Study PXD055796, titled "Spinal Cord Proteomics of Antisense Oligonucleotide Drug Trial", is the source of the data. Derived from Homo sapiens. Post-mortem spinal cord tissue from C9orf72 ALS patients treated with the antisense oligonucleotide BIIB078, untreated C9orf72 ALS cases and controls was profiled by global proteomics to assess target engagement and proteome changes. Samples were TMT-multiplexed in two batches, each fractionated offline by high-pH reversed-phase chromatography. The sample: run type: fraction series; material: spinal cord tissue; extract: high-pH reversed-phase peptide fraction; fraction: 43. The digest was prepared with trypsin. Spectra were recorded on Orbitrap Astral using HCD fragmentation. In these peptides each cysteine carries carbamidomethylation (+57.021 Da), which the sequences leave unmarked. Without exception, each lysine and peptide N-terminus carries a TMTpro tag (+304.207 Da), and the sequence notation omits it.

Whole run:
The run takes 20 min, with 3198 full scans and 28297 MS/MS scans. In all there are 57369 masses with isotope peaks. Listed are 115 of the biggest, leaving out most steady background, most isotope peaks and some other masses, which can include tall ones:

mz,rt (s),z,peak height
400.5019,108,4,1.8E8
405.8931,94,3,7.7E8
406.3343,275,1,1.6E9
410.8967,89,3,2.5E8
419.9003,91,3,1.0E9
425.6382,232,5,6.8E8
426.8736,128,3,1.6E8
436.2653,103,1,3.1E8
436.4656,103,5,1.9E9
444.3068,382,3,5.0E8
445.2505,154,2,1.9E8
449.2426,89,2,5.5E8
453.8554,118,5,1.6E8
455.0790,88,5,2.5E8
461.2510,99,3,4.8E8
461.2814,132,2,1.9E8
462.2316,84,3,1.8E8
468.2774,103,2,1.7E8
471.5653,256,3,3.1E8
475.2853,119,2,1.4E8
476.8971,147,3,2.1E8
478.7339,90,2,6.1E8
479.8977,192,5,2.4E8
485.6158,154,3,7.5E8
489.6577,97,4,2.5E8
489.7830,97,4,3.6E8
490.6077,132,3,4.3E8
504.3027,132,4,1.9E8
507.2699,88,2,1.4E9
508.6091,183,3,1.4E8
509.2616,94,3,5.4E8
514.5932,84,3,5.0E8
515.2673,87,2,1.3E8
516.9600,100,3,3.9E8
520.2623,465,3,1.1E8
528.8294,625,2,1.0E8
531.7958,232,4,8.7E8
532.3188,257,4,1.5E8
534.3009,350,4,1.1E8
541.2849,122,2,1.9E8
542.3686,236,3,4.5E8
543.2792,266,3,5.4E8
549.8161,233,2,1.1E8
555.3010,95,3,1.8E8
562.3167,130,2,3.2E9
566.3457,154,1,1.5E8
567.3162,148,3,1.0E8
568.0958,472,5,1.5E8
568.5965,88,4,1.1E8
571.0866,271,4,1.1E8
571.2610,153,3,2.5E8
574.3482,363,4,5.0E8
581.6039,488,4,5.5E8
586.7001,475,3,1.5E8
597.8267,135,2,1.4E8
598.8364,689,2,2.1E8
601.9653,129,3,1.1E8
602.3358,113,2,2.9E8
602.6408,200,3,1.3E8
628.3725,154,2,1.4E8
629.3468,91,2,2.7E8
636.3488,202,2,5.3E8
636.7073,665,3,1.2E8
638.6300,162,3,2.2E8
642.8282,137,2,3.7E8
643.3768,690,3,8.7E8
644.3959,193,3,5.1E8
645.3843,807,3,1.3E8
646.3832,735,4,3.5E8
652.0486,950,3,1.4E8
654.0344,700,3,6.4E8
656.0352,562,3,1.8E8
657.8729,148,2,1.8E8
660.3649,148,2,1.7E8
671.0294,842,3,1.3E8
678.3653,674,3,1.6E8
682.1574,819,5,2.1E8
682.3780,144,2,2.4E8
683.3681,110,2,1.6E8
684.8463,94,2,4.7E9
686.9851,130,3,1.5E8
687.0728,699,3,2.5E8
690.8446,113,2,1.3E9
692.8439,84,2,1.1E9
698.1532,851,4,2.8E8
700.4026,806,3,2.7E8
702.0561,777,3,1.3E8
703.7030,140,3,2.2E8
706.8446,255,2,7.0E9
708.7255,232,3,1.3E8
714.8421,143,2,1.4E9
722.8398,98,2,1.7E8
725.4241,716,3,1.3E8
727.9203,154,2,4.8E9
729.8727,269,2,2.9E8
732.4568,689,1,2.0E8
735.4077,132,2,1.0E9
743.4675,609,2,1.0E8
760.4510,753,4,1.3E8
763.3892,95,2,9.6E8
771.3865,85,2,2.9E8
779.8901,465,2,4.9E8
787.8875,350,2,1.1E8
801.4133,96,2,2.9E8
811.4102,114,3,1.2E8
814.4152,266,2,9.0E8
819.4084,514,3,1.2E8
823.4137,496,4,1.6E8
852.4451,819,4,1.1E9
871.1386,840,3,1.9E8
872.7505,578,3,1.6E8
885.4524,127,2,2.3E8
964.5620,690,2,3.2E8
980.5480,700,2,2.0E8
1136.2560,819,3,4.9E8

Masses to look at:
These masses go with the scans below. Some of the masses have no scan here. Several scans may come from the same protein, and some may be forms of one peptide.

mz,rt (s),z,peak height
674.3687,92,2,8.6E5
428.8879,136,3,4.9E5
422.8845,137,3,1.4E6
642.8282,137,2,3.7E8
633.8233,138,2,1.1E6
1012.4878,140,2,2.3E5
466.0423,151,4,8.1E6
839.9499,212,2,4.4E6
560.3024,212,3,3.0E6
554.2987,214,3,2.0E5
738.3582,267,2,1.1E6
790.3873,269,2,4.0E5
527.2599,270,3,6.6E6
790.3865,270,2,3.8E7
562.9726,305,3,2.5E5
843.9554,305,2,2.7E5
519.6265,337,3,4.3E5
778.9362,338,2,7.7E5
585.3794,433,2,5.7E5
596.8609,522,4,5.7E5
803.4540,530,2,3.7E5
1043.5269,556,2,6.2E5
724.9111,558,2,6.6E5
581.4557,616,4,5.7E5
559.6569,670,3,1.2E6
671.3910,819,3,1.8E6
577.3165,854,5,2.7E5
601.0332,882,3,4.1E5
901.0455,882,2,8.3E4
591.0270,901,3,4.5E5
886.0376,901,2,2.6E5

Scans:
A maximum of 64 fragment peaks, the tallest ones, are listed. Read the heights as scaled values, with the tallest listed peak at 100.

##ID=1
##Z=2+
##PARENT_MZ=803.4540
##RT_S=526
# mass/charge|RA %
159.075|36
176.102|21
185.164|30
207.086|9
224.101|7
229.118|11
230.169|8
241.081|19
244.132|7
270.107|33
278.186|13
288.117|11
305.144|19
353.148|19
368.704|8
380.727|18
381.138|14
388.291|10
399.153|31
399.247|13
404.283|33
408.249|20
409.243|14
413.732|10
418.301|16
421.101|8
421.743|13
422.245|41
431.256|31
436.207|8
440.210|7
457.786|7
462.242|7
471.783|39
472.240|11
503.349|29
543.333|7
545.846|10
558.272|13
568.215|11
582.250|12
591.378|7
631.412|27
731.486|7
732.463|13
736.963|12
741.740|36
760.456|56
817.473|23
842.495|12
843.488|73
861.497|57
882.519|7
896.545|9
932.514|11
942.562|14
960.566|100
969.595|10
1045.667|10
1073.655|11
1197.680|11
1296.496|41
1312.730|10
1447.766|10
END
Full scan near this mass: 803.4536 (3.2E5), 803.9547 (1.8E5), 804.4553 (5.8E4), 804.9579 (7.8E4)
Fragment annotation: y1 +R(cit) = 176.102, y2 +E = 305.144, b1 +V = 404.283, b2 +V = 503.349, b3 +Q = 631.412, b4 +E = 760.456, b5 +T = 861.497, b6 +V = 960.566, b7 +L = 1073.655, y1-NH3 = 159.075, y2-NH3 = 288.117, b5-H2O = 843.488, b6-H2O = 942.562
Best candidate: VVQETVLVEER(cit), probability 0.90

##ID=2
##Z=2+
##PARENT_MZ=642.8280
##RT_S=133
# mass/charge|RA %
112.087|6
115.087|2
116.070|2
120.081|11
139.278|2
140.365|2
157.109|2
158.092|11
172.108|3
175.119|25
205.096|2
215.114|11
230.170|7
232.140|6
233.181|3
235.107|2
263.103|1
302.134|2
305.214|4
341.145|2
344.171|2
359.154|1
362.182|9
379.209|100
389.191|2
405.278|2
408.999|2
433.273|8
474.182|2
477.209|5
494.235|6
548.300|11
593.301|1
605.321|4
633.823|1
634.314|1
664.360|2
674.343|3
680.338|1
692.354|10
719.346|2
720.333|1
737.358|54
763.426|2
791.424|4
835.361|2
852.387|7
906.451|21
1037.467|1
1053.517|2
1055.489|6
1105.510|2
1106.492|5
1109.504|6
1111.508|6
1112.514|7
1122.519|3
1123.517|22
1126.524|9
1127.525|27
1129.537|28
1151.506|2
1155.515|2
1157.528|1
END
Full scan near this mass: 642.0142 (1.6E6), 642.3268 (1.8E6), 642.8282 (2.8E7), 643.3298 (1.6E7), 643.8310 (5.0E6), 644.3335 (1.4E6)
Fragment annotation: y1 +R = 175.119, y2 +G = 232.140, y3 +F = 379.209, y4 +D = 494.235, y5 +V = 593.301, y6 +S = 680.338, y7 +G = 737.358, y8 +D = 852.387, b1 +Q = 433.273, b2 +D = 548.300, b3 +G = 605.321, b4 +S = 692.354, b5 +V = 791.424, b6 +D = 906.451, b7 +F = 1053.517, y1-H2O = 157.109, y1-NH3 = 158.092, y2-NH3 = 215.114, y3-NH3 = 362.182, y4-NH3 = 477.209, y7-H2O = 719.346, y7-NH3 = 720.333, y8-NH3 = 835.361, b4-H2O = 674.343, a1 = 405.278, a4 = 664.360, a5 = 763.426, precursor-H2O++ = 633.823, precursor-NH3++ = 634.314, int. FG = 205.096, int. DF-CO = 235.107, int. DF = 263.103, int. SVD = 302.134, int. DGSV = 359.154, immonium R-NH3 = 112.087, immonium F = 120.081, whole tag = 305.214
Best candidate: QDGSVDFGR, probability 0.99

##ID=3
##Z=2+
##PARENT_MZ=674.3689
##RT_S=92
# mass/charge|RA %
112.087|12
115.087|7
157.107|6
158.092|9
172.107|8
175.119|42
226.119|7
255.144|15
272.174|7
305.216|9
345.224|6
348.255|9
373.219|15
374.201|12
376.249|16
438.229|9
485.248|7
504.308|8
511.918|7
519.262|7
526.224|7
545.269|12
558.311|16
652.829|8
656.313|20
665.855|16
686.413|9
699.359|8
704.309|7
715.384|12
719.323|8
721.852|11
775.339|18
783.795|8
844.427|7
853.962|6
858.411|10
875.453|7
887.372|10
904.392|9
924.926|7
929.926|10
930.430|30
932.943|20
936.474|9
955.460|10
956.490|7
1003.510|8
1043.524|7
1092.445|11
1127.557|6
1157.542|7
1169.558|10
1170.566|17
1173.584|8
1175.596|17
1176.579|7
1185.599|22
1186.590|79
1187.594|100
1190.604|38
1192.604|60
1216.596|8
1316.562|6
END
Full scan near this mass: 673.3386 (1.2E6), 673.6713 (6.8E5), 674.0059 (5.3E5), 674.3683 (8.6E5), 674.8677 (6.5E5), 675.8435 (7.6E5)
Fragment annotation: y1 +R = 175.119, y3 +IG = 345.224, y6 +NQQ = 715.384, y7 +E = 844.427, b1 +A = 376.249, b2 +Q = 504.308, b5 +ENQ = 875.453, b6 +Q = 1003.510, y1-H2O = 157.107, y1-NH3 = 158.092, y8-NH3 = 955.460, a1 = 348.255, precursor-NH3++ = 665.855, immonium R-NH3 = 112.087, whole tag = 305.216
Best candidate: AQENQQIGR, probability 0.99

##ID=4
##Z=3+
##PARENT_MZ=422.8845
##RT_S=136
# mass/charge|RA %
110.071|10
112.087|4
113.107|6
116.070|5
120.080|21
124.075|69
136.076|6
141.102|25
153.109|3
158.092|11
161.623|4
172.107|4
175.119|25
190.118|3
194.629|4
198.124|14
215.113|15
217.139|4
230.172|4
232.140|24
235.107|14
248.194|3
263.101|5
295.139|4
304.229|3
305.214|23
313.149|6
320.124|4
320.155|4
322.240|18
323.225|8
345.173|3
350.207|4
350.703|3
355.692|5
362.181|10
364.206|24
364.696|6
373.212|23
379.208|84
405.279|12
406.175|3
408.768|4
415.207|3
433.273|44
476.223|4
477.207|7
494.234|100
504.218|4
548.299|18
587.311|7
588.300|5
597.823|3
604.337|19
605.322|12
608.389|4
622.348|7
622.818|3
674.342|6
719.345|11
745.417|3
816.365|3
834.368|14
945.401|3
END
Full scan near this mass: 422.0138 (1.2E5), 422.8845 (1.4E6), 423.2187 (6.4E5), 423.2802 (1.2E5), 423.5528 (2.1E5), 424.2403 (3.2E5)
Against scan 2, this peptide measures about 18.01 Da lighter. Shared peaks include scan 2's b1, b2, b3, y1, y2, y3 and y4. Shifted by that mass: scan 2's b4 to 674.342, y7 to 719.345, y8 to 834.368.
Fragment annotation: y1 +R = 175.119, y2 +G = 232.140, y3 +F = 379.208, y4 +D = 494.234, y7 +GS(-h2o)V = 719.345, y8 +D = 834.368, b1 +Q = 433.273, b2 +D = 548.299, b3 +G = 605.322, b4 +S(-h2o) = 674.342, y1-NH3 = 158.092, y2-NH3 = 215.113, y3-NH3 = 362.181, y4-H2O = 476.223, y4-NH3 = 477.207, y8-H2O = 816.365, b3-H2O = 587.311, a1 = 405.279, int. DF-CO = 235.107, int. DF = 263.101, int. DFG = 320.124, immonium R-NH3 = 112.087, immonium F = 120.080, whole tag = 305.214
Best candidate: QDGS(-h2o)VDFGR, probability 0.85

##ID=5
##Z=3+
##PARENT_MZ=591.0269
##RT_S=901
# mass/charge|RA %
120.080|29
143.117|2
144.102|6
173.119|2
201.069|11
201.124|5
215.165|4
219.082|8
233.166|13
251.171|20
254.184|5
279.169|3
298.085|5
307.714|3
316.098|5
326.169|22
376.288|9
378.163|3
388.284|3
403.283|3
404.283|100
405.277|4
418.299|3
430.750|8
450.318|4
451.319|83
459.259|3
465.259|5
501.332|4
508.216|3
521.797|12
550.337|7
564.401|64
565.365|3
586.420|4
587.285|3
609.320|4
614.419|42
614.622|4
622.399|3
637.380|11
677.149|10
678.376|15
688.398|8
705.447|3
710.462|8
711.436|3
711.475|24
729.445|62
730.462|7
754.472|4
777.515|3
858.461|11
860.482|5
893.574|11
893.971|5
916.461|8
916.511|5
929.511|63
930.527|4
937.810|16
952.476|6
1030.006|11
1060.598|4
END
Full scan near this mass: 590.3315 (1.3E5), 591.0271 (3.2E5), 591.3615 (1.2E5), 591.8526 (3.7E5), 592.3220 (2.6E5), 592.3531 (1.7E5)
Fragment annotation: y1 +K = 451.319, y2 +L = 564.401, y3 +F = 711.475, b1 +V = 404.283, b2 +P = 501.332, b3 +L = 614.419, b4 +D = 729.445, b5 +M = 860.482, b7 +SL = 1060.598, y5-H2O = 893.574, b4-H2O = 711.436, b6-H2O = 929.511, a1 = 376.288, a3 = 586.420, int. SL = 201.124, int. PLD = 326.169, immonium F = 120.080
Best candidate: VPLDMSLFLK, probability 0.99

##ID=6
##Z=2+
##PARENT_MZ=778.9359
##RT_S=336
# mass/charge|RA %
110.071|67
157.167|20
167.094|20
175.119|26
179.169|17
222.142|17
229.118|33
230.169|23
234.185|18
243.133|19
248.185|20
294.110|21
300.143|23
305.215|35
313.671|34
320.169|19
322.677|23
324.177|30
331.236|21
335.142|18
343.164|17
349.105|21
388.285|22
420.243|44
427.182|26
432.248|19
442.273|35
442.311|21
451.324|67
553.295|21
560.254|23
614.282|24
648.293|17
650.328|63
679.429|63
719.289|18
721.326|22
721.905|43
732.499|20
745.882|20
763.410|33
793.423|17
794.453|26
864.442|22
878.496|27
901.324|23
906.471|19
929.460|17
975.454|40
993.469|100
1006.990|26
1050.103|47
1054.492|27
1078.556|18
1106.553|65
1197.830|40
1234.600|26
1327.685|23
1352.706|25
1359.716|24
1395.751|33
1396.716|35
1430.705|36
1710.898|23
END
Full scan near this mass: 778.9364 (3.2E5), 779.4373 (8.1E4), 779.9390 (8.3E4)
Fragment annotation: y1 +K = 451.324, y3 +DL = 679.429, y4 +D = 794.453, b1 +D = 420.243, b3 +TE = 650.328, b4 +I = 763.410, b6 +DD = 993.469, b7 +L = 1106.553, b6-H2O = 975.454, a7 = 1078.556, whole tag = 305.215
Best candidate: DTEIDDLK, probability 0.95

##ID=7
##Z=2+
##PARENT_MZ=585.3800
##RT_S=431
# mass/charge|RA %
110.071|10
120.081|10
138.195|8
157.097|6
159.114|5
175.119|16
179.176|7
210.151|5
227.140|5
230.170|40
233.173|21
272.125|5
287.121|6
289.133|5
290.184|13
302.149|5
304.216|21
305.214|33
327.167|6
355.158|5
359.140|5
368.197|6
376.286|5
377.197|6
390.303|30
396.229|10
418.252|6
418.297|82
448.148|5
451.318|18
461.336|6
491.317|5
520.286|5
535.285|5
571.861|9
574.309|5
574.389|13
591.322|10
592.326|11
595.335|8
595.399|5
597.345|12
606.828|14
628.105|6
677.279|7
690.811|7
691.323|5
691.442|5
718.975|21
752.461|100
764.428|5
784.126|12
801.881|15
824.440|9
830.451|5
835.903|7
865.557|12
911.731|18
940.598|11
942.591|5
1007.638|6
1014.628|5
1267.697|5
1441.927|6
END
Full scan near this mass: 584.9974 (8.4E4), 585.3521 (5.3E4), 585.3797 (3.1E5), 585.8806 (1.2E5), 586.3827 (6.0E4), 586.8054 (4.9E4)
Fragment annotation: -
Best candidate: unknown

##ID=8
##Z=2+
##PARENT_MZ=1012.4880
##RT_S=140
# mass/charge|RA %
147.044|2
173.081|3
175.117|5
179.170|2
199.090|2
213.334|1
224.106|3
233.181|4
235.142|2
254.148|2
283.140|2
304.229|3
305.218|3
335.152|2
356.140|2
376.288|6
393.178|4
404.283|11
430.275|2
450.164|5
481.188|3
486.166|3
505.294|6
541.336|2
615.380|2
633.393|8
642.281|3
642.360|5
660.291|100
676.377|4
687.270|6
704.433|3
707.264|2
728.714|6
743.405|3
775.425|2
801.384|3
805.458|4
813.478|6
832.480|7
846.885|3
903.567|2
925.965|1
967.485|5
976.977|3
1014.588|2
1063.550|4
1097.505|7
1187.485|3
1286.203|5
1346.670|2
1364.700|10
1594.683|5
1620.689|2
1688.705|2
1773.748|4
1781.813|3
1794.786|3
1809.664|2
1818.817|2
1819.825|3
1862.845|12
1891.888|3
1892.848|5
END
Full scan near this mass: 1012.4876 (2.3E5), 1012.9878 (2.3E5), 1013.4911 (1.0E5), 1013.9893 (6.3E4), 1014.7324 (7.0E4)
Fragment annotation: y1 +R = 175.117, y6 = 660.291, y15 = 1620.689, b1 +V = 404.283, b3 +TQ = 633.393, b4 +A = 704.433, b5 +Q = 832.480, b10 = 1364.700, y6-H2O = 642.281, b3-H2O = 615.380, b10-H2O = 1346.670, a1 = 376.288
Best candidate: VTQAQVCGTDPESGDR, probability 0.90

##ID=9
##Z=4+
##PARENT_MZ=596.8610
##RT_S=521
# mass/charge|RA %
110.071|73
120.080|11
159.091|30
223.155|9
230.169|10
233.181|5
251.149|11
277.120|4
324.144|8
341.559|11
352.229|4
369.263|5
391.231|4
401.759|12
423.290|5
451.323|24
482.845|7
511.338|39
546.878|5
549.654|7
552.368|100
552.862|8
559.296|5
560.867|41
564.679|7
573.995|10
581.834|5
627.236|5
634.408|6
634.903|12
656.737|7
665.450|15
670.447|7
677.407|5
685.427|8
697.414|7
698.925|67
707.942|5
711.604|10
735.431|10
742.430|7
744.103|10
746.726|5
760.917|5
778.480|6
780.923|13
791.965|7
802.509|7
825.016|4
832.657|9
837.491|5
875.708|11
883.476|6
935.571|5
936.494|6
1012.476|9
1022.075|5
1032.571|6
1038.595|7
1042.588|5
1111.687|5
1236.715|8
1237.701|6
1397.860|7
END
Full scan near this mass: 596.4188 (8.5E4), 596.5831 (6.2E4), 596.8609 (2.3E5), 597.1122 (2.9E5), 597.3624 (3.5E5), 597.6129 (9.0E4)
Fragment annotation: y1 +K = 451.323, y2 +T = 552.368, y3 +I = 665.450, y4 +H = 802.509, y4++ = 401.759, b1++ +K = 369.263, b4++ +VNA = 511.338, b5++ +V = 560.867, b6++ +F = 634.408, b7++ +E = 698.925, b8++ +W = 791.965, b9+++ +H = 573.995, int. HI-CO = 223.155, int. HI = 251.149, int. FE = 277.120, int. WH = 324.144, immonium H = 110.071, immonium F = 120.080, immonium W = 159.091
Best candidate: KVNAVFEWHITK, probability 0.99

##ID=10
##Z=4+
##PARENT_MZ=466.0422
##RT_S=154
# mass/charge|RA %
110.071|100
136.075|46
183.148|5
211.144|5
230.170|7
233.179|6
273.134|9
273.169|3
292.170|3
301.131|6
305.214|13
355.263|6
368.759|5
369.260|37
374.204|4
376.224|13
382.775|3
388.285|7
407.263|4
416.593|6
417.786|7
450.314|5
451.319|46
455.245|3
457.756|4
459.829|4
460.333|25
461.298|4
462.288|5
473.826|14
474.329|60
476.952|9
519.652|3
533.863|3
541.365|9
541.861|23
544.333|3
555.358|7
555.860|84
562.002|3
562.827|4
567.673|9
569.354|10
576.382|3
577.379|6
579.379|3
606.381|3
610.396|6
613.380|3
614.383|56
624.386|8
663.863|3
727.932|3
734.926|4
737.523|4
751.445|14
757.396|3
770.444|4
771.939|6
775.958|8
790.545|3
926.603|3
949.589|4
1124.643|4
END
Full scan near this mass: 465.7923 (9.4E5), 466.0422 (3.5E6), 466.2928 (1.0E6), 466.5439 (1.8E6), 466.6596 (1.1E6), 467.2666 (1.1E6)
Fragment annotation: y1 +K = 451.319, y2 +Y = 614.383, y3 +H = 751.445, y3++ = 376.224, y4++ +Y = 457.756, y6 +PL = 1124.643, y6++ = 562.827, b1 +K = 737.523, b1++ = 369.260, b2++ +P = 417.786, b3++ +L = 474.329, b4++ +Y = 555.860, b5++ +H = 624.386, b5+++ = 416.593, int. PL-CO = 183.148, int. PL = 211.144, int. YH-CO = 273.134, int. YH = 301.131, int. PLY = 374.204, immonium H = 110.071, immonium Y = 136.075, whole tag = 305.214
Best candidate: KPLYHYK, probability 0.99

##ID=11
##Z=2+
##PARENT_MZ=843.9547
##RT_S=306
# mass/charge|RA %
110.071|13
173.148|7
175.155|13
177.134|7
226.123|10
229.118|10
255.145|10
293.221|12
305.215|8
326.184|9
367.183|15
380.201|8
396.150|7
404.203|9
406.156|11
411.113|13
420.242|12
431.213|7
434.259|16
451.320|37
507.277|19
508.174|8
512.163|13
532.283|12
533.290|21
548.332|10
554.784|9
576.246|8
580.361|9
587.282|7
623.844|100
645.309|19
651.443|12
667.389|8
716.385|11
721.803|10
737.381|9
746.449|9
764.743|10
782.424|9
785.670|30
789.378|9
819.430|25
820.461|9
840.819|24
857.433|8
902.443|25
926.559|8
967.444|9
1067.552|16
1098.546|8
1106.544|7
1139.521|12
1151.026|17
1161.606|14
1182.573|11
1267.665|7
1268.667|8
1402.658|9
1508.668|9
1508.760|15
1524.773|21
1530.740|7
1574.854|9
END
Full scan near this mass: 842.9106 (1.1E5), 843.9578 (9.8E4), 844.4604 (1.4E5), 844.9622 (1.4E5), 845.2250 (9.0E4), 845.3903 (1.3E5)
Fragment annotation: y1 +K = 451.320, y2 +E = 580.361, y3 +S = 667.389, y4 +D = 782.424, y7 +GDI = 1067.552, y9 +SL = 1267.665, b1 +D = 420.242, b2 +S = 507.277, whole tag = 305.215, y9 13C = 1268.667
Best candidate: DSLGDIDSEK, probability 0.90

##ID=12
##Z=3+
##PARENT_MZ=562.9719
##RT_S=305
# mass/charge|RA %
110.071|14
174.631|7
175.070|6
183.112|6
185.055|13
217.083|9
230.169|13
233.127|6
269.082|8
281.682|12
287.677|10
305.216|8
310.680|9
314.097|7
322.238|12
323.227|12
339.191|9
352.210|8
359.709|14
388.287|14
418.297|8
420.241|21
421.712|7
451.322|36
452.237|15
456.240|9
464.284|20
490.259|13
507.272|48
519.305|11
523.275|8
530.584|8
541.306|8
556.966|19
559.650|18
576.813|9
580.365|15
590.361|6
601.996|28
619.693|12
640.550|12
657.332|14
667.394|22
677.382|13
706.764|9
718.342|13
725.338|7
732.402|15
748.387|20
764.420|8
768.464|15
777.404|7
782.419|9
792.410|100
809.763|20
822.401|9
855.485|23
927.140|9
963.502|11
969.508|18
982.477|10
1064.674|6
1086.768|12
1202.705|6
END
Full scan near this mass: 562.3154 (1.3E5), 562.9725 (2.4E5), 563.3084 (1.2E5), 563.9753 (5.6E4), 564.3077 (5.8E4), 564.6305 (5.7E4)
The same neutral mass as scan 11, in a different charge state and at about the same time. The peaks in common include scan 11's b1, b2, y1, y2, y3 and y4.
Fragment annotation: y1 +K = 451.322, y2 +E = 580.365, y3 +S = 667.394, y4 +D = 782.419, b1 +D = 420.241, b2 +S = 507.272, b4 +LG = 677.382, b5 +D = 792.410, y2-H2O++ = 281.682, y4-H2O = 764.420, precursor-H2O+++ = 556.966, whole tag = 305.216
Best candidate: DSLGDIDSEK, probability 0.99

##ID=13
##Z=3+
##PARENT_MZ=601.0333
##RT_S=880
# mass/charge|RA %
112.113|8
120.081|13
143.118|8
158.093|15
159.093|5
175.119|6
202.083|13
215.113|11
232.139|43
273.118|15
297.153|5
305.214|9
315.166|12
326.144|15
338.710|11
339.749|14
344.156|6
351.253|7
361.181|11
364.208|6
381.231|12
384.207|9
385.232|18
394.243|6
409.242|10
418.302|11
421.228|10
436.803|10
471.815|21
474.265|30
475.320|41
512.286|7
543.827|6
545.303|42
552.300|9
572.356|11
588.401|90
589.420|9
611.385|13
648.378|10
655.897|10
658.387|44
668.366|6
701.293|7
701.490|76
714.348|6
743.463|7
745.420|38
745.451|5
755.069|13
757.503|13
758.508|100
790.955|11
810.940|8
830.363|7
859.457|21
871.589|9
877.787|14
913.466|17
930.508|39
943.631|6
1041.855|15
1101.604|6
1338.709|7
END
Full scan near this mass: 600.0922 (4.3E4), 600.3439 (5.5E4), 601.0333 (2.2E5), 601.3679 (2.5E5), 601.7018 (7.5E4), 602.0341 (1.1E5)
Fragment annotation: y1 +R = 175.119, y2 +G = 232.139, y3 +E = 361.181, y4 +I = 474.265, y5 +A = 545.303, y6 +L = 658.387, y7 +S = 745.420, y8 +N = 859.457, y9 +A = 930.508, b1 +L = 418.302, b2 +G = 475.320, b3 +L = 588.401, b4 +L = 701.490, b5 +G = 758.508, b6 +L = 871.589, y1-NH3 = 158.093, y2-NH3 = 215.113, y3-NH3 = 344.156, y7-H2O++ = 364.208, y8-H2O++ = 421.228, y9-NH3 = 913.466, int. NS = 202.083, int. ANS = 273.118, int. NSL-H2O = 297.153, int. NSL = 315.166, whole tag = 305.214
Best candidate: LGLLGLANSLAIEGR, probability 0.99

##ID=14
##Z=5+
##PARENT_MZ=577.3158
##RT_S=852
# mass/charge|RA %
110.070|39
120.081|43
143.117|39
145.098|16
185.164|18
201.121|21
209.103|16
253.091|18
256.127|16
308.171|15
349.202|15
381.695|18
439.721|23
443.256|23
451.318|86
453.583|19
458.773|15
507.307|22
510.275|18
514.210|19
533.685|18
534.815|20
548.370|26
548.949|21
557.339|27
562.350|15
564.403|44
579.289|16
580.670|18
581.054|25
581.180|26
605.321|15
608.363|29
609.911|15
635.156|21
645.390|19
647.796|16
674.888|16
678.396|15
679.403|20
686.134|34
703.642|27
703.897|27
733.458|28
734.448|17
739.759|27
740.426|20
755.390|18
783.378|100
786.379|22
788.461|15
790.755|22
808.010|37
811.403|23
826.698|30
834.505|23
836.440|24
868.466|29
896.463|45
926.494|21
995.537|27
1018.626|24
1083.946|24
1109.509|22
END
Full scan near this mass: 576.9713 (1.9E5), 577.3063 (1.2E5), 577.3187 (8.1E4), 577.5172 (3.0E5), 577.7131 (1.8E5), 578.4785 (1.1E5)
Fragment annotation: -
Best candidate: none found

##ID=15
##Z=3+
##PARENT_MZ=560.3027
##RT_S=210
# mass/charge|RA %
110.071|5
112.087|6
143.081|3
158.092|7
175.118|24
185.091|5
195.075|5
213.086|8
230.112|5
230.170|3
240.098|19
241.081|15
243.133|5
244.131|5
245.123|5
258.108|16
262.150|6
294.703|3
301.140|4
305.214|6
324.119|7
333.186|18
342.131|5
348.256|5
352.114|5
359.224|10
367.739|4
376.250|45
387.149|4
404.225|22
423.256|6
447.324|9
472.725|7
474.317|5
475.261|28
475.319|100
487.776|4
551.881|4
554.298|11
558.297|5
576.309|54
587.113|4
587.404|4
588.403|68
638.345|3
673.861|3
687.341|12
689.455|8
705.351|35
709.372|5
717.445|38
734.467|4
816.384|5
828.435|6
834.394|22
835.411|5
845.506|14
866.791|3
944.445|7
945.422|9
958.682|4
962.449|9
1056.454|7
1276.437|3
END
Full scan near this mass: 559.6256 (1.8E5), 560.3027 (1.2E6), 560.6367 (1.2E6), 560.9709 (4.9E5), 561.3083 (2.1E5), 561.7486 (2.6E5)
Fragment annotation: y1 +R = 175.118, y2 +S = 262.150, y3 +A = 333.186, y4 +A = 404.225, y5 +A = 475.261, y6 +T = 576.309, y7 +E = 705.351, y8 +E = 834.394, y9 +Q = 962.449, b1 +A = 376.250, b2 +V = 475.319, b3 +L = 588.403, b4 +E = 717.445, b5 +Q = 845.506, y1-NH3 = 158.092, y2-NH3 = 245.123, y6-H2O = 558.297, y7-H2O = 687.341, y8-H2O = 816.384, y9-H2O = 944.445, y9-NH3 = 945.422, y9-H2O++ = 472.725, a1 = 348.256, a2 = 447.324, a4 = 689.455, precursor-H2O+++ = 554.298, int. AA = 143.081, int. AAS = 230.112, int. EQ-H2O = 240.098, int. LE = 243.133, int. EQ = 258.108, int. EQE = 387.149, immonium R-NH3 = 112.087, whole tag = 305.214
Best candidate: AVLEQEETAAASR, probability 0.99

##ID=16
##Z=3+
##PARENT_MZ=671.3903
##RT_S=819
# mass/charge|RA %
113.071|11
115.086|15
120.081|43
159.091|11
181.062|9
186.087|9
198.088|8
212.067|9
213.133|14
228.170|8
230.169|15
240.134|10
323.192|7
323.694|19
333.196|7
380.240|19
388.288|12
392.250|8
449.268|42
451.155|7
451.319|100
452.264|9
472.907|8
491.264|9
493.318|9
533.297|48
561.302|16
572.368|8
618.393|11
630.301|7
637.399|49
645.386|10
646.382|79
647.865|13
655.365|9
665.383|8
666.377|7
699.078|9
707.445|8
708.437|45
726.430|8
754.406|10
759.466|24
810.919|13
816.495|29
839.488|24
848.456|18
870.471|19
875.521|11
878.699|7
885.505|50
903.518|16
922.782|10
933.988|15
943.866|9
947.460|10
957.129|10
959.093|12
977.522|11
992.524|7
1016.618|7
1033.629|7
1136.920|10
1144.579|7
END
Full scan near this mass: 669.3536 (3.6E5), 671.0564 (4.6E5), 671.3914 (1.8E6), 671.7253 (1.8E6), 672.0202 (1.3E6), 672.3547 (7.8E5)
Fragment annotation: y1 +K = 451.319, y2 +W = 637.399, y3 +A = 708.437, y4 +M = 839.488, b2 +NN = 533.297, b3 +L = 646.382, b4 +L = 759.466, b5 +G = 816.495, b6 +S = 903.518, b7 +L = 1016.618, b6-H2O = 885.505, a3 = 618.393, a6 = 875.521, precursor-NH3+++ = 665.383, immonium W = 159.091
Best candidate: NNLLGSLRMAWK as its M+1 isotope, probability 0.90

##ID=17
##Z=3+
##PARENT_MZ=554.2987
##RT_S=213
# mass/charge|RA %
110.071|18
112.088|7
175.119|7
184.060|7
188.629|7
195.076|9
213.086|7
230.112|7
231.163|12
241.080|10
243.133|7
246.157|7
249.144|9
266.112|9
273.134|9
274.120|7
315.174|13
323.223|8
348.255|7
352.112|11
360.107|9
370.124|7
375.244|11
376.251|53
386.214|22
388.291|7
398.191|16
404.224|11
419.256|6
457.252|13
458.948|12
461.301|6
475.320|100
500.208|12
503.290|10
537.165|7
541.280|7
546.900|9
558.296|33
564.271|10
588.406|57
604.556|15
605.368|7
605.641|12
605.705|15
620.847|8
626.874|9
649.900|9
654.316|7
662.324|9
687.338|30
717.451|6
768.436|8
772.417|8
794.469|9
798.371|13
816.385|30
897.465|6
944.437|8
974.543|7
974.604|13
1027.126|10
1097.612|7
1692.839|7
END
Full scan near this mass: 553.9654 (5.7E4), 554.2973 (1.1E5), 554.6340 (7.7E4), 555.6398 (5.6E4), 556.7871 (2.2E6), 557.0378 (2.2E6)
Relative to scan 15, the neutral mass is about 18.01 Da lighter. Shared peaks include scan 15's b1, b2, b3, b4 and y1. Shifted by that mass: scan 15's y3 to 315.174, y4 to 386.214, y5 to 457.252, y6 to 558.296, y7 to 687.338.
Fragment annotation: y1 +R = 175.119, y3 +AS(-h2o) = 315.174, y4 +A = 386.214, y5 +A = 457.252, y6 +T = 558.296, y7 +E = 687.338, y8 +E = 816.385, y9 +Q = 944.437, b1 +A = 376.251, b2 +V = 475.320, b3 +L = 588.406, b4 +E = 717.451, b6 +QE = 974.543, y6-NH3 = 541.280, y8-H2O = 798.371, a1 = 348.255, int. LE = 243.133, immonium R-NH3 = 112.088
Best candidate: AVLEQEETAAAS(-h2o)R, probability 0.85

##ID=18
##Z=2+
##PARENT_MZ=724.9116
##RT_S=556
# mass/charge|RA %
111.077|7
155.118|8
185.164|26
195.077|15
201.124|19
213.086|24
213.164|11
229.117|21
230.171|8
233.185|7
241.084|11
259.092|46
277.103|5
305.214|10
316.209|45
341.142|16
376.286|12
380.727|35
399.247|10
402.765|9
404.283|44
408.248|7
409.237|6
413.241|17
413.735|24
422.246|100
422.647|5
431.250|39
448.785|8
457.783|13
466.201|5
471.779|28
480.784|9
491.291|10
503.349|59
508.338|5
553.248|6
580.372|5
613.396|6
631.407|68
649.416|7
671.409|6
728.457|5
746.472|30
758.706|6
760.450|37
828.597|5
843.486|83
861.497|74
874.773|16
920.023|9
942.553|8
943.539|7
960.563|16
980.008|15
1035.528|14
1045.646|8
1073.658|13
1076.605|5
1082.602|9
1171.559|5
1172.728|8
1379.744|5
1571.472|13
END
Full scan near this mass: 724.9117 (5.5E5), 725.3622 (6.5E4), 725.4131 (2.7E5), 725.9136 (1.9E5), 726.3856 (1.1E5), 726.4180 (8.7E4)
Relative to scan 1, the neutral mass is about 157.08 Da lighter. Recurring here: that scan's b1, b2, b3, b4, b5, b6 and b7.
Fragment annotation: y2 +EE = 277.103, b1 +V = 404.283, b2 +V = 503.349, b3 +Q = 631.407, b4 +E = 760.450, b5 +T = 861.497, b6 +V = 960.563, b7 +L = 1073.658, b8 +V = 1172.728, y2-H2O = 259.092, b3-H2O = 613.396, b5-H2O = 843.486, b6-H2O = 942.553, b6-NH3 = 943.539, a1 = 376.286, int. TV = 201.124, int. VE = 229.117, whole tag = 305.214
Best candidate: VVQETVLVEE, probability 0.99

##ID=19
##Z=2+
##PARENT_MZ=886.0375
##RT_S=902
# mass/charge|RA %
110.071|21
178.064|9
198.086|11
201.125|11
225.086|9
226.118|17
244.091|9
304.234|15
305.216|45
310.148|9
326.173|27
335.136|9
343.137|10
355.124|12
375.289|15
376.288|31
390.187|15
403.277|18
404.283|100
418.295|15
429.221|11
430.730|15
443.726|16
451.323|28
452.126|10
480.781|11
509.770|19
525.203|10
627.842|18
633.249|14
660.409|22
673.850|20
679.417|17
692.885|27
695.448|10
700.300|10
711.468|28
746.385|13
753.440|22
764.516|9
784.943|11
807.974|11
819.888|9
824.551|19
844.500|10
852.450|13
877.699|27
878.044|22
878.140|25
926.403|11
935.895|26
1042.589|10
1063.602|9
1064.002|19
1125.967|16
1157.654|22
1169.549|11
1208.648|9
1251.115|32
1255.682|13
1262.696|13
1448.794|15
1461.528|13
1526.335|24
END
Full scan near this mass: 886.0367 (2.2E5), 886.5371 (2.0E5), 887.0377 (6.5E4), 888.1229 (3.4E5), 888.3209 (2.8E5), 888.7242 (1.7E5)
Same neutral mass as scan 5, at another charge and at about the same time. The peaks in common include that scan's b1, y1 and y3.
Fragment annotation: y1 +K = 451.323, y3 +FL = 711.468, y4 +L = 824.551, y7 +DMS = 1157.654, b1 +V = 404.283, b7-H2O = 1042.589, a1 = 376.288, int. PLD = 326.173, whole tag = 305.216
Best candidate: VPLDMSLFLK, probability 0.98

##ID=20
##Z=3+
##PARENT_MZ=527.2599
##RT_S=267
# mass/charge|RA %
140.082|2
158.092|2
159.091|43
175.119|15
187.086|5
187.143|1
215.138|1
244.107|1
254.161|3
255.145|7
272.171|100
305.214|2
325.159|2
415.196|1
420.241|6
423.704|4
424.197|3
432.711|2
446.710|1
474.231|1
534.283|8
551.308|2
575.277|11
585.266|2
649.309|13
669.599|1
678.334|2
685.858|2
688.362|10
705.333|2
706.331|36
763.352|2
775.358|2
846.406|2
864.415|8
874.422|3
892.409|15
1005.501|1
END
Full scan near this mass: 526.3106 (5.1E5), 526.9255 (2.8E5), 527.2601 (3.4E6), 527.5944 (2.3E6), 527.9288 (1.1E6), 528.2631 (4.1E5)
Fragment annotation: y1 +R = 175.119, y2 +P = 272.171, y4 +SD = 474.231, y5 +T = 575.277, y6 +L = 688.362, b1 +D = 420.241, b2 +N = 534.283, b3 +D = 649.309, b4 +G = 706.331, b5 +W = 892.409, b6 +L = 1005.501, y1-NH3 = 158.092, y2-H2O = 254.161, y2-NH3 = 255.145, a4 = 678.334, a5 = 864.415, int. LT-CO = 187.143, int. LT = 215.138, int. GW = 244.107, immonium W = 159.091, whole tag = 305.214
Best candidate: DNDGWLTSDPR, probability 0.99

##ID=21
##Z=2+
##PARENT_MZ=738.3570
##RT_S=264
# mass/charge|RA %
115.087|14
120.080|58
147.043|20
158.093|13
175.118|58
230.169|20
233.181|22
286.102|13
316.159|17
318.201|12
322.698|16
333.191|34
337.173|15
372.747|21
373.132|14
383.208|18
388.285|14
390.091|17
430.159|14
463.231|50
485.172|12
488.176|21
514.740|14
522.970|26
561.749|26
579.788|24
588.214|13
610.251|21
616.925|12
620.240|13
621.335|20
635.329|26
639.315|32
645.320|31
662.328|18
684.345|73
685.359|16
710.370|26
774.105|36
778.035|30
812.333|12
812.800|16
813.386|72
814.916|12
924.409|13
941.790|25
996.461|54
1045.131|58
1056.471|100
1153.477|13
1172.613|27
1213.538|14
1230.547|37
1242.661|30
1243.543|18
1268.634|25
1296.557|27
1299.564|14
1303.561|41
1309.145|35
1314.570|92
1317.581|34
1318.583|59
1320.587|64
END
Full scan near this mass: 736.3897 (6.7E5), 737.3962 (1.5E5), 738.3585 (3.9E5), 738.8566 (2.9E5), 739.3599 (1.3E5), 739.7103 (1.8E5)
Fragment annotation: y1 +R = 175.118, y3 +SA = 333.191, y6 +GFF = 684.345, y7 +E = 813.386, y9 +NE = 1056.471, b6 = 996.461, b8 +FS = 1230.547, y1-NH3 = 158.093, y3-NH3 = 316.159, y4-NH3 = 463.231, b3-H2O = 645.320, b8-NH3 = 1213.538, a3 = 635.329, int. NEE = 373.132, int. NEEG = 430.159, immonium F = 120.080
Best candidate: DNEEGFFSAR, probability 0.99

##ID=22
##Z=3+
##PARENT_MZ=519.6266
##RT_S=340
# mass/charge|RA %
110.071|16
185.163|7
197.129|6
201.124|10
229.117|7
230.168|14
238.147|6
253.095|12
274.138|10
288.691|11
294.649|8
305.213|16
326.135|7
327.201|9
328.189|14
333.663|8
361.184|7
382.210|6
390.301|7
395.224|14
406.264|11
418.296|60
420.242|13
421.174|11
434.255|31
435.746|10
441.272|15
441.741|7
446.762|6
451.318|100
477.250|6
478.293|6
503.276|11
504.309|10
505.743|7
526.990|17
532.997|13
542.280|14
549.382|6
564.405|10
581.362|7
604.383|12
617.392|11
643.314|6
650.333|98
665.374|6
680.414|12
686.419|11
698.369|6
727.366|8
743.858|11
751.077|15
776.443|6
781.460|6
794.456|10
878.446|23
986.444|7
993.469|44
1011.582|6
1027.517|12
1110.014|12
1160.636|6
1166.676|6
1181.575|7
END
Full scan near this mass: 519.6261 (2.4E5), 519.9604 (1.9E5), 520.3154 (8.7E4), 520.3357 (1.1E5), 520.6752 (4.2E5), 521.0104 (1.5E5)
Same neutral mass as scan 6, at another charge and at about the same time. Shared peaks include that scan's b1, b3, b6, y1 and y4.
Fragment annotation: y1 +K = 451.318, y2 +L = 564.405, y4 +DD = 794.456, b1 +D = 420.242, b3 +TE = 650.333, b5 +ID = 878.446, b6 +D = 993.469, y4-H2O = 776.443, b2-H2O = 503.276, whole tag = 305.213
Best candidate: DTEIDDLK, probability 0.99

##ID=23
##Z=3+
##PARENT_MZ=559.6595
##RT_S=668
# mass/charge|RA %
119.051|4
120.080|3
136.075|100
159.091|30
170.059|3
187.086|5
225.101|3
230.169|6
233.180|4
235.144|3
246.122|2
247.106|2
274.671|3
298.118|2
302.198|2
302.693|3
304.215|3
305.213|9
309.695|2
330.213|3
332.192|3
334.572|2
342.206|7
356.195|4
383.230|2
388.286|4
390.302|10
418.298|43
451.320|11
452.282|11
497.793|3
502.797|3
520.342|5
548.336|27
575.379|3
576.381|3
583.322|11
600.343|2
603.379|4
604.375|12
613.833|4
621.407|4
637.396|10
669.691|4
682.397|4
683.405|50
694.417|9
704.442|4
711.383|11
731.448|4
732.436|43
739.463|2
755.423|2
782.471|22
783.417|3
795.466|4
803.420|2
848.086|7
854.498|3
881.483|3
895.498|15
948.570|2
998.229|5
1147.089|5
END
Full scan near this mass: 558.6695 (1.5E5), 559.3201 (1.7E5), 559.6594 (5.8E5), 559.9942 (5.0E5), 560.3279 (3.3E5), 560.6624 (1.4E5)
Fragment annotation: y1 +K = 451.320, y2 +S(-h2o) = 520.342, y3 +Y = 683.405, y3++ = 342.206, y4 +V = 782.471, b1 +I = 418.298, b2 +W = 604.375, b3 +Q = 732.436, b4 +Y = 895.498, y4-NH3++ = 383.230, a1 = 390.302, a2 = 576.381, a3 = 704.442, immonium Y = 136.075, immonium W = 159.091, whole tag = 305.213
Best candidate: IWQYVYS(-h2o)K, probability 0.90

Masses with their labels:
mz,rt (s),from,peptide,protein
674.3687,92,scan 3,AQENQQIGR,DDHD2
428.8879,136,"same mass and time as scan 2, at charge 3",QDGSVDFGR,FGB
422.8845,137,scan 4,QDGS(-h2o)VDFGR,FGB
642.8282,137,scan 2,QDGSVDFGR,FGB
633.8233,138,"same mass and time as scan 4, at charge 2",QDGS(-h2o)VDFGR,FGB
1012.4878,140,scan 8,VTQAQVCGTDPESGDR,SNPH
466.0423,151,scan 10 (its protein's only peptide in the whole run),KPLYHYK,TNIK (rests on one peptide)
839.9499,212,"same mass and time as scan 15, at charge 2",AVLEQEETAAASR,EPB41L3
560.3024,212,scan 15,AVLEQEETAAASR,EPB41L3
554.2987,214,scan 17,AVLEQEETAAAS(-h2o)R,EPB41L3
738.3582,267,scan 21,DNEEGFFSAR,FGB
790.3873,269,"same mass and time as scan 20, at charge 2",DNDGWLTSDPR,FGB
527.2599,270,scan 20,DNDGWLTSDPR,FGB
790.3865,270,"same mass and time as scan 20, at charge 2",DNDGWLTSDPR,FGB
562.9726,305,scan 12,DSLGDIDSEK,DDHD2
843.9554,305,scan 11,DSLGDIDSEK,DDHD2
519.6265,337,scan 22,DTEIDDLK,SNPH
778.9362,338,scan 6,DTEIDDLK,SNPH
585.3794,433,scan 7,unlabelled,-
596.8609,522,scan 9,KVNAVFEWHITK,HSD17B4
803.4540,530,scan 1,VVQETVLVEER(cit),EPB41L3
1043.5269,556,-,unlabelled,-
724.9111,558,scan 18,VVQETVLVEE,EPB41L3
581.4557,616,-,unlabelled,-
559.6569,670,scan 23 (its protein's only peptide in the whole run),IWQYVYS(-h2o)K,ACTR1B (or a close relative) (rests on one peptide)
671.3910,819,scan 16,NNLLGSLRMAWK as its M+1 isotope,DDHD2
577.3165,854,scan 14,unlabelled,-
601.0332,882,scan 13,LGLLGLANSLAIEGR,HSD17B4
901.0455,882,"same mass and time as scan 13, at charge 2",LGLLGLANSLAIEGR,HSD17B4
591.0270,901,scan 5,VPLDMSLFLK,MYO5A
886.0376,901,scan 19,VPLDMSLFLK,MYO5A

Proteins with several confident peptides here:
- Scans 1, 15, 17 and 18: 3 peptides of Band 4.1-like protein 3 (EPB41L3, Q9Y2J2). These scans cover residues 851-861 and 912-924 of its 1087 residues.
- Scans 2, 4, 20 and 21: 3 peptides of Fibrinogen beta chain (FGB, P02675). These scans cover residues 35-44, 286-294 and 411-421 of its 491 residues.
- Scans 3, 11, 12 and 16: 3 peptides of Triacylglycerol hydrolase DDHD2 (DDHD2, O94830). These scans cover residues 256-264, 366-375 and 588-599 of its 711 residues.
- Scans 6, 8 and 22: 2 peptides of Syntaphilin (SNPH, O15079). These scans cover residues 104-111 and 332-347 of its 494 residues.
- Scans 9 and 13: 2 peptides of Peroxisomal multifunctional enzyme type 2 (HSD17B4, P51659). These scans cover residues 169-183 and 645-656 of its 736 residues.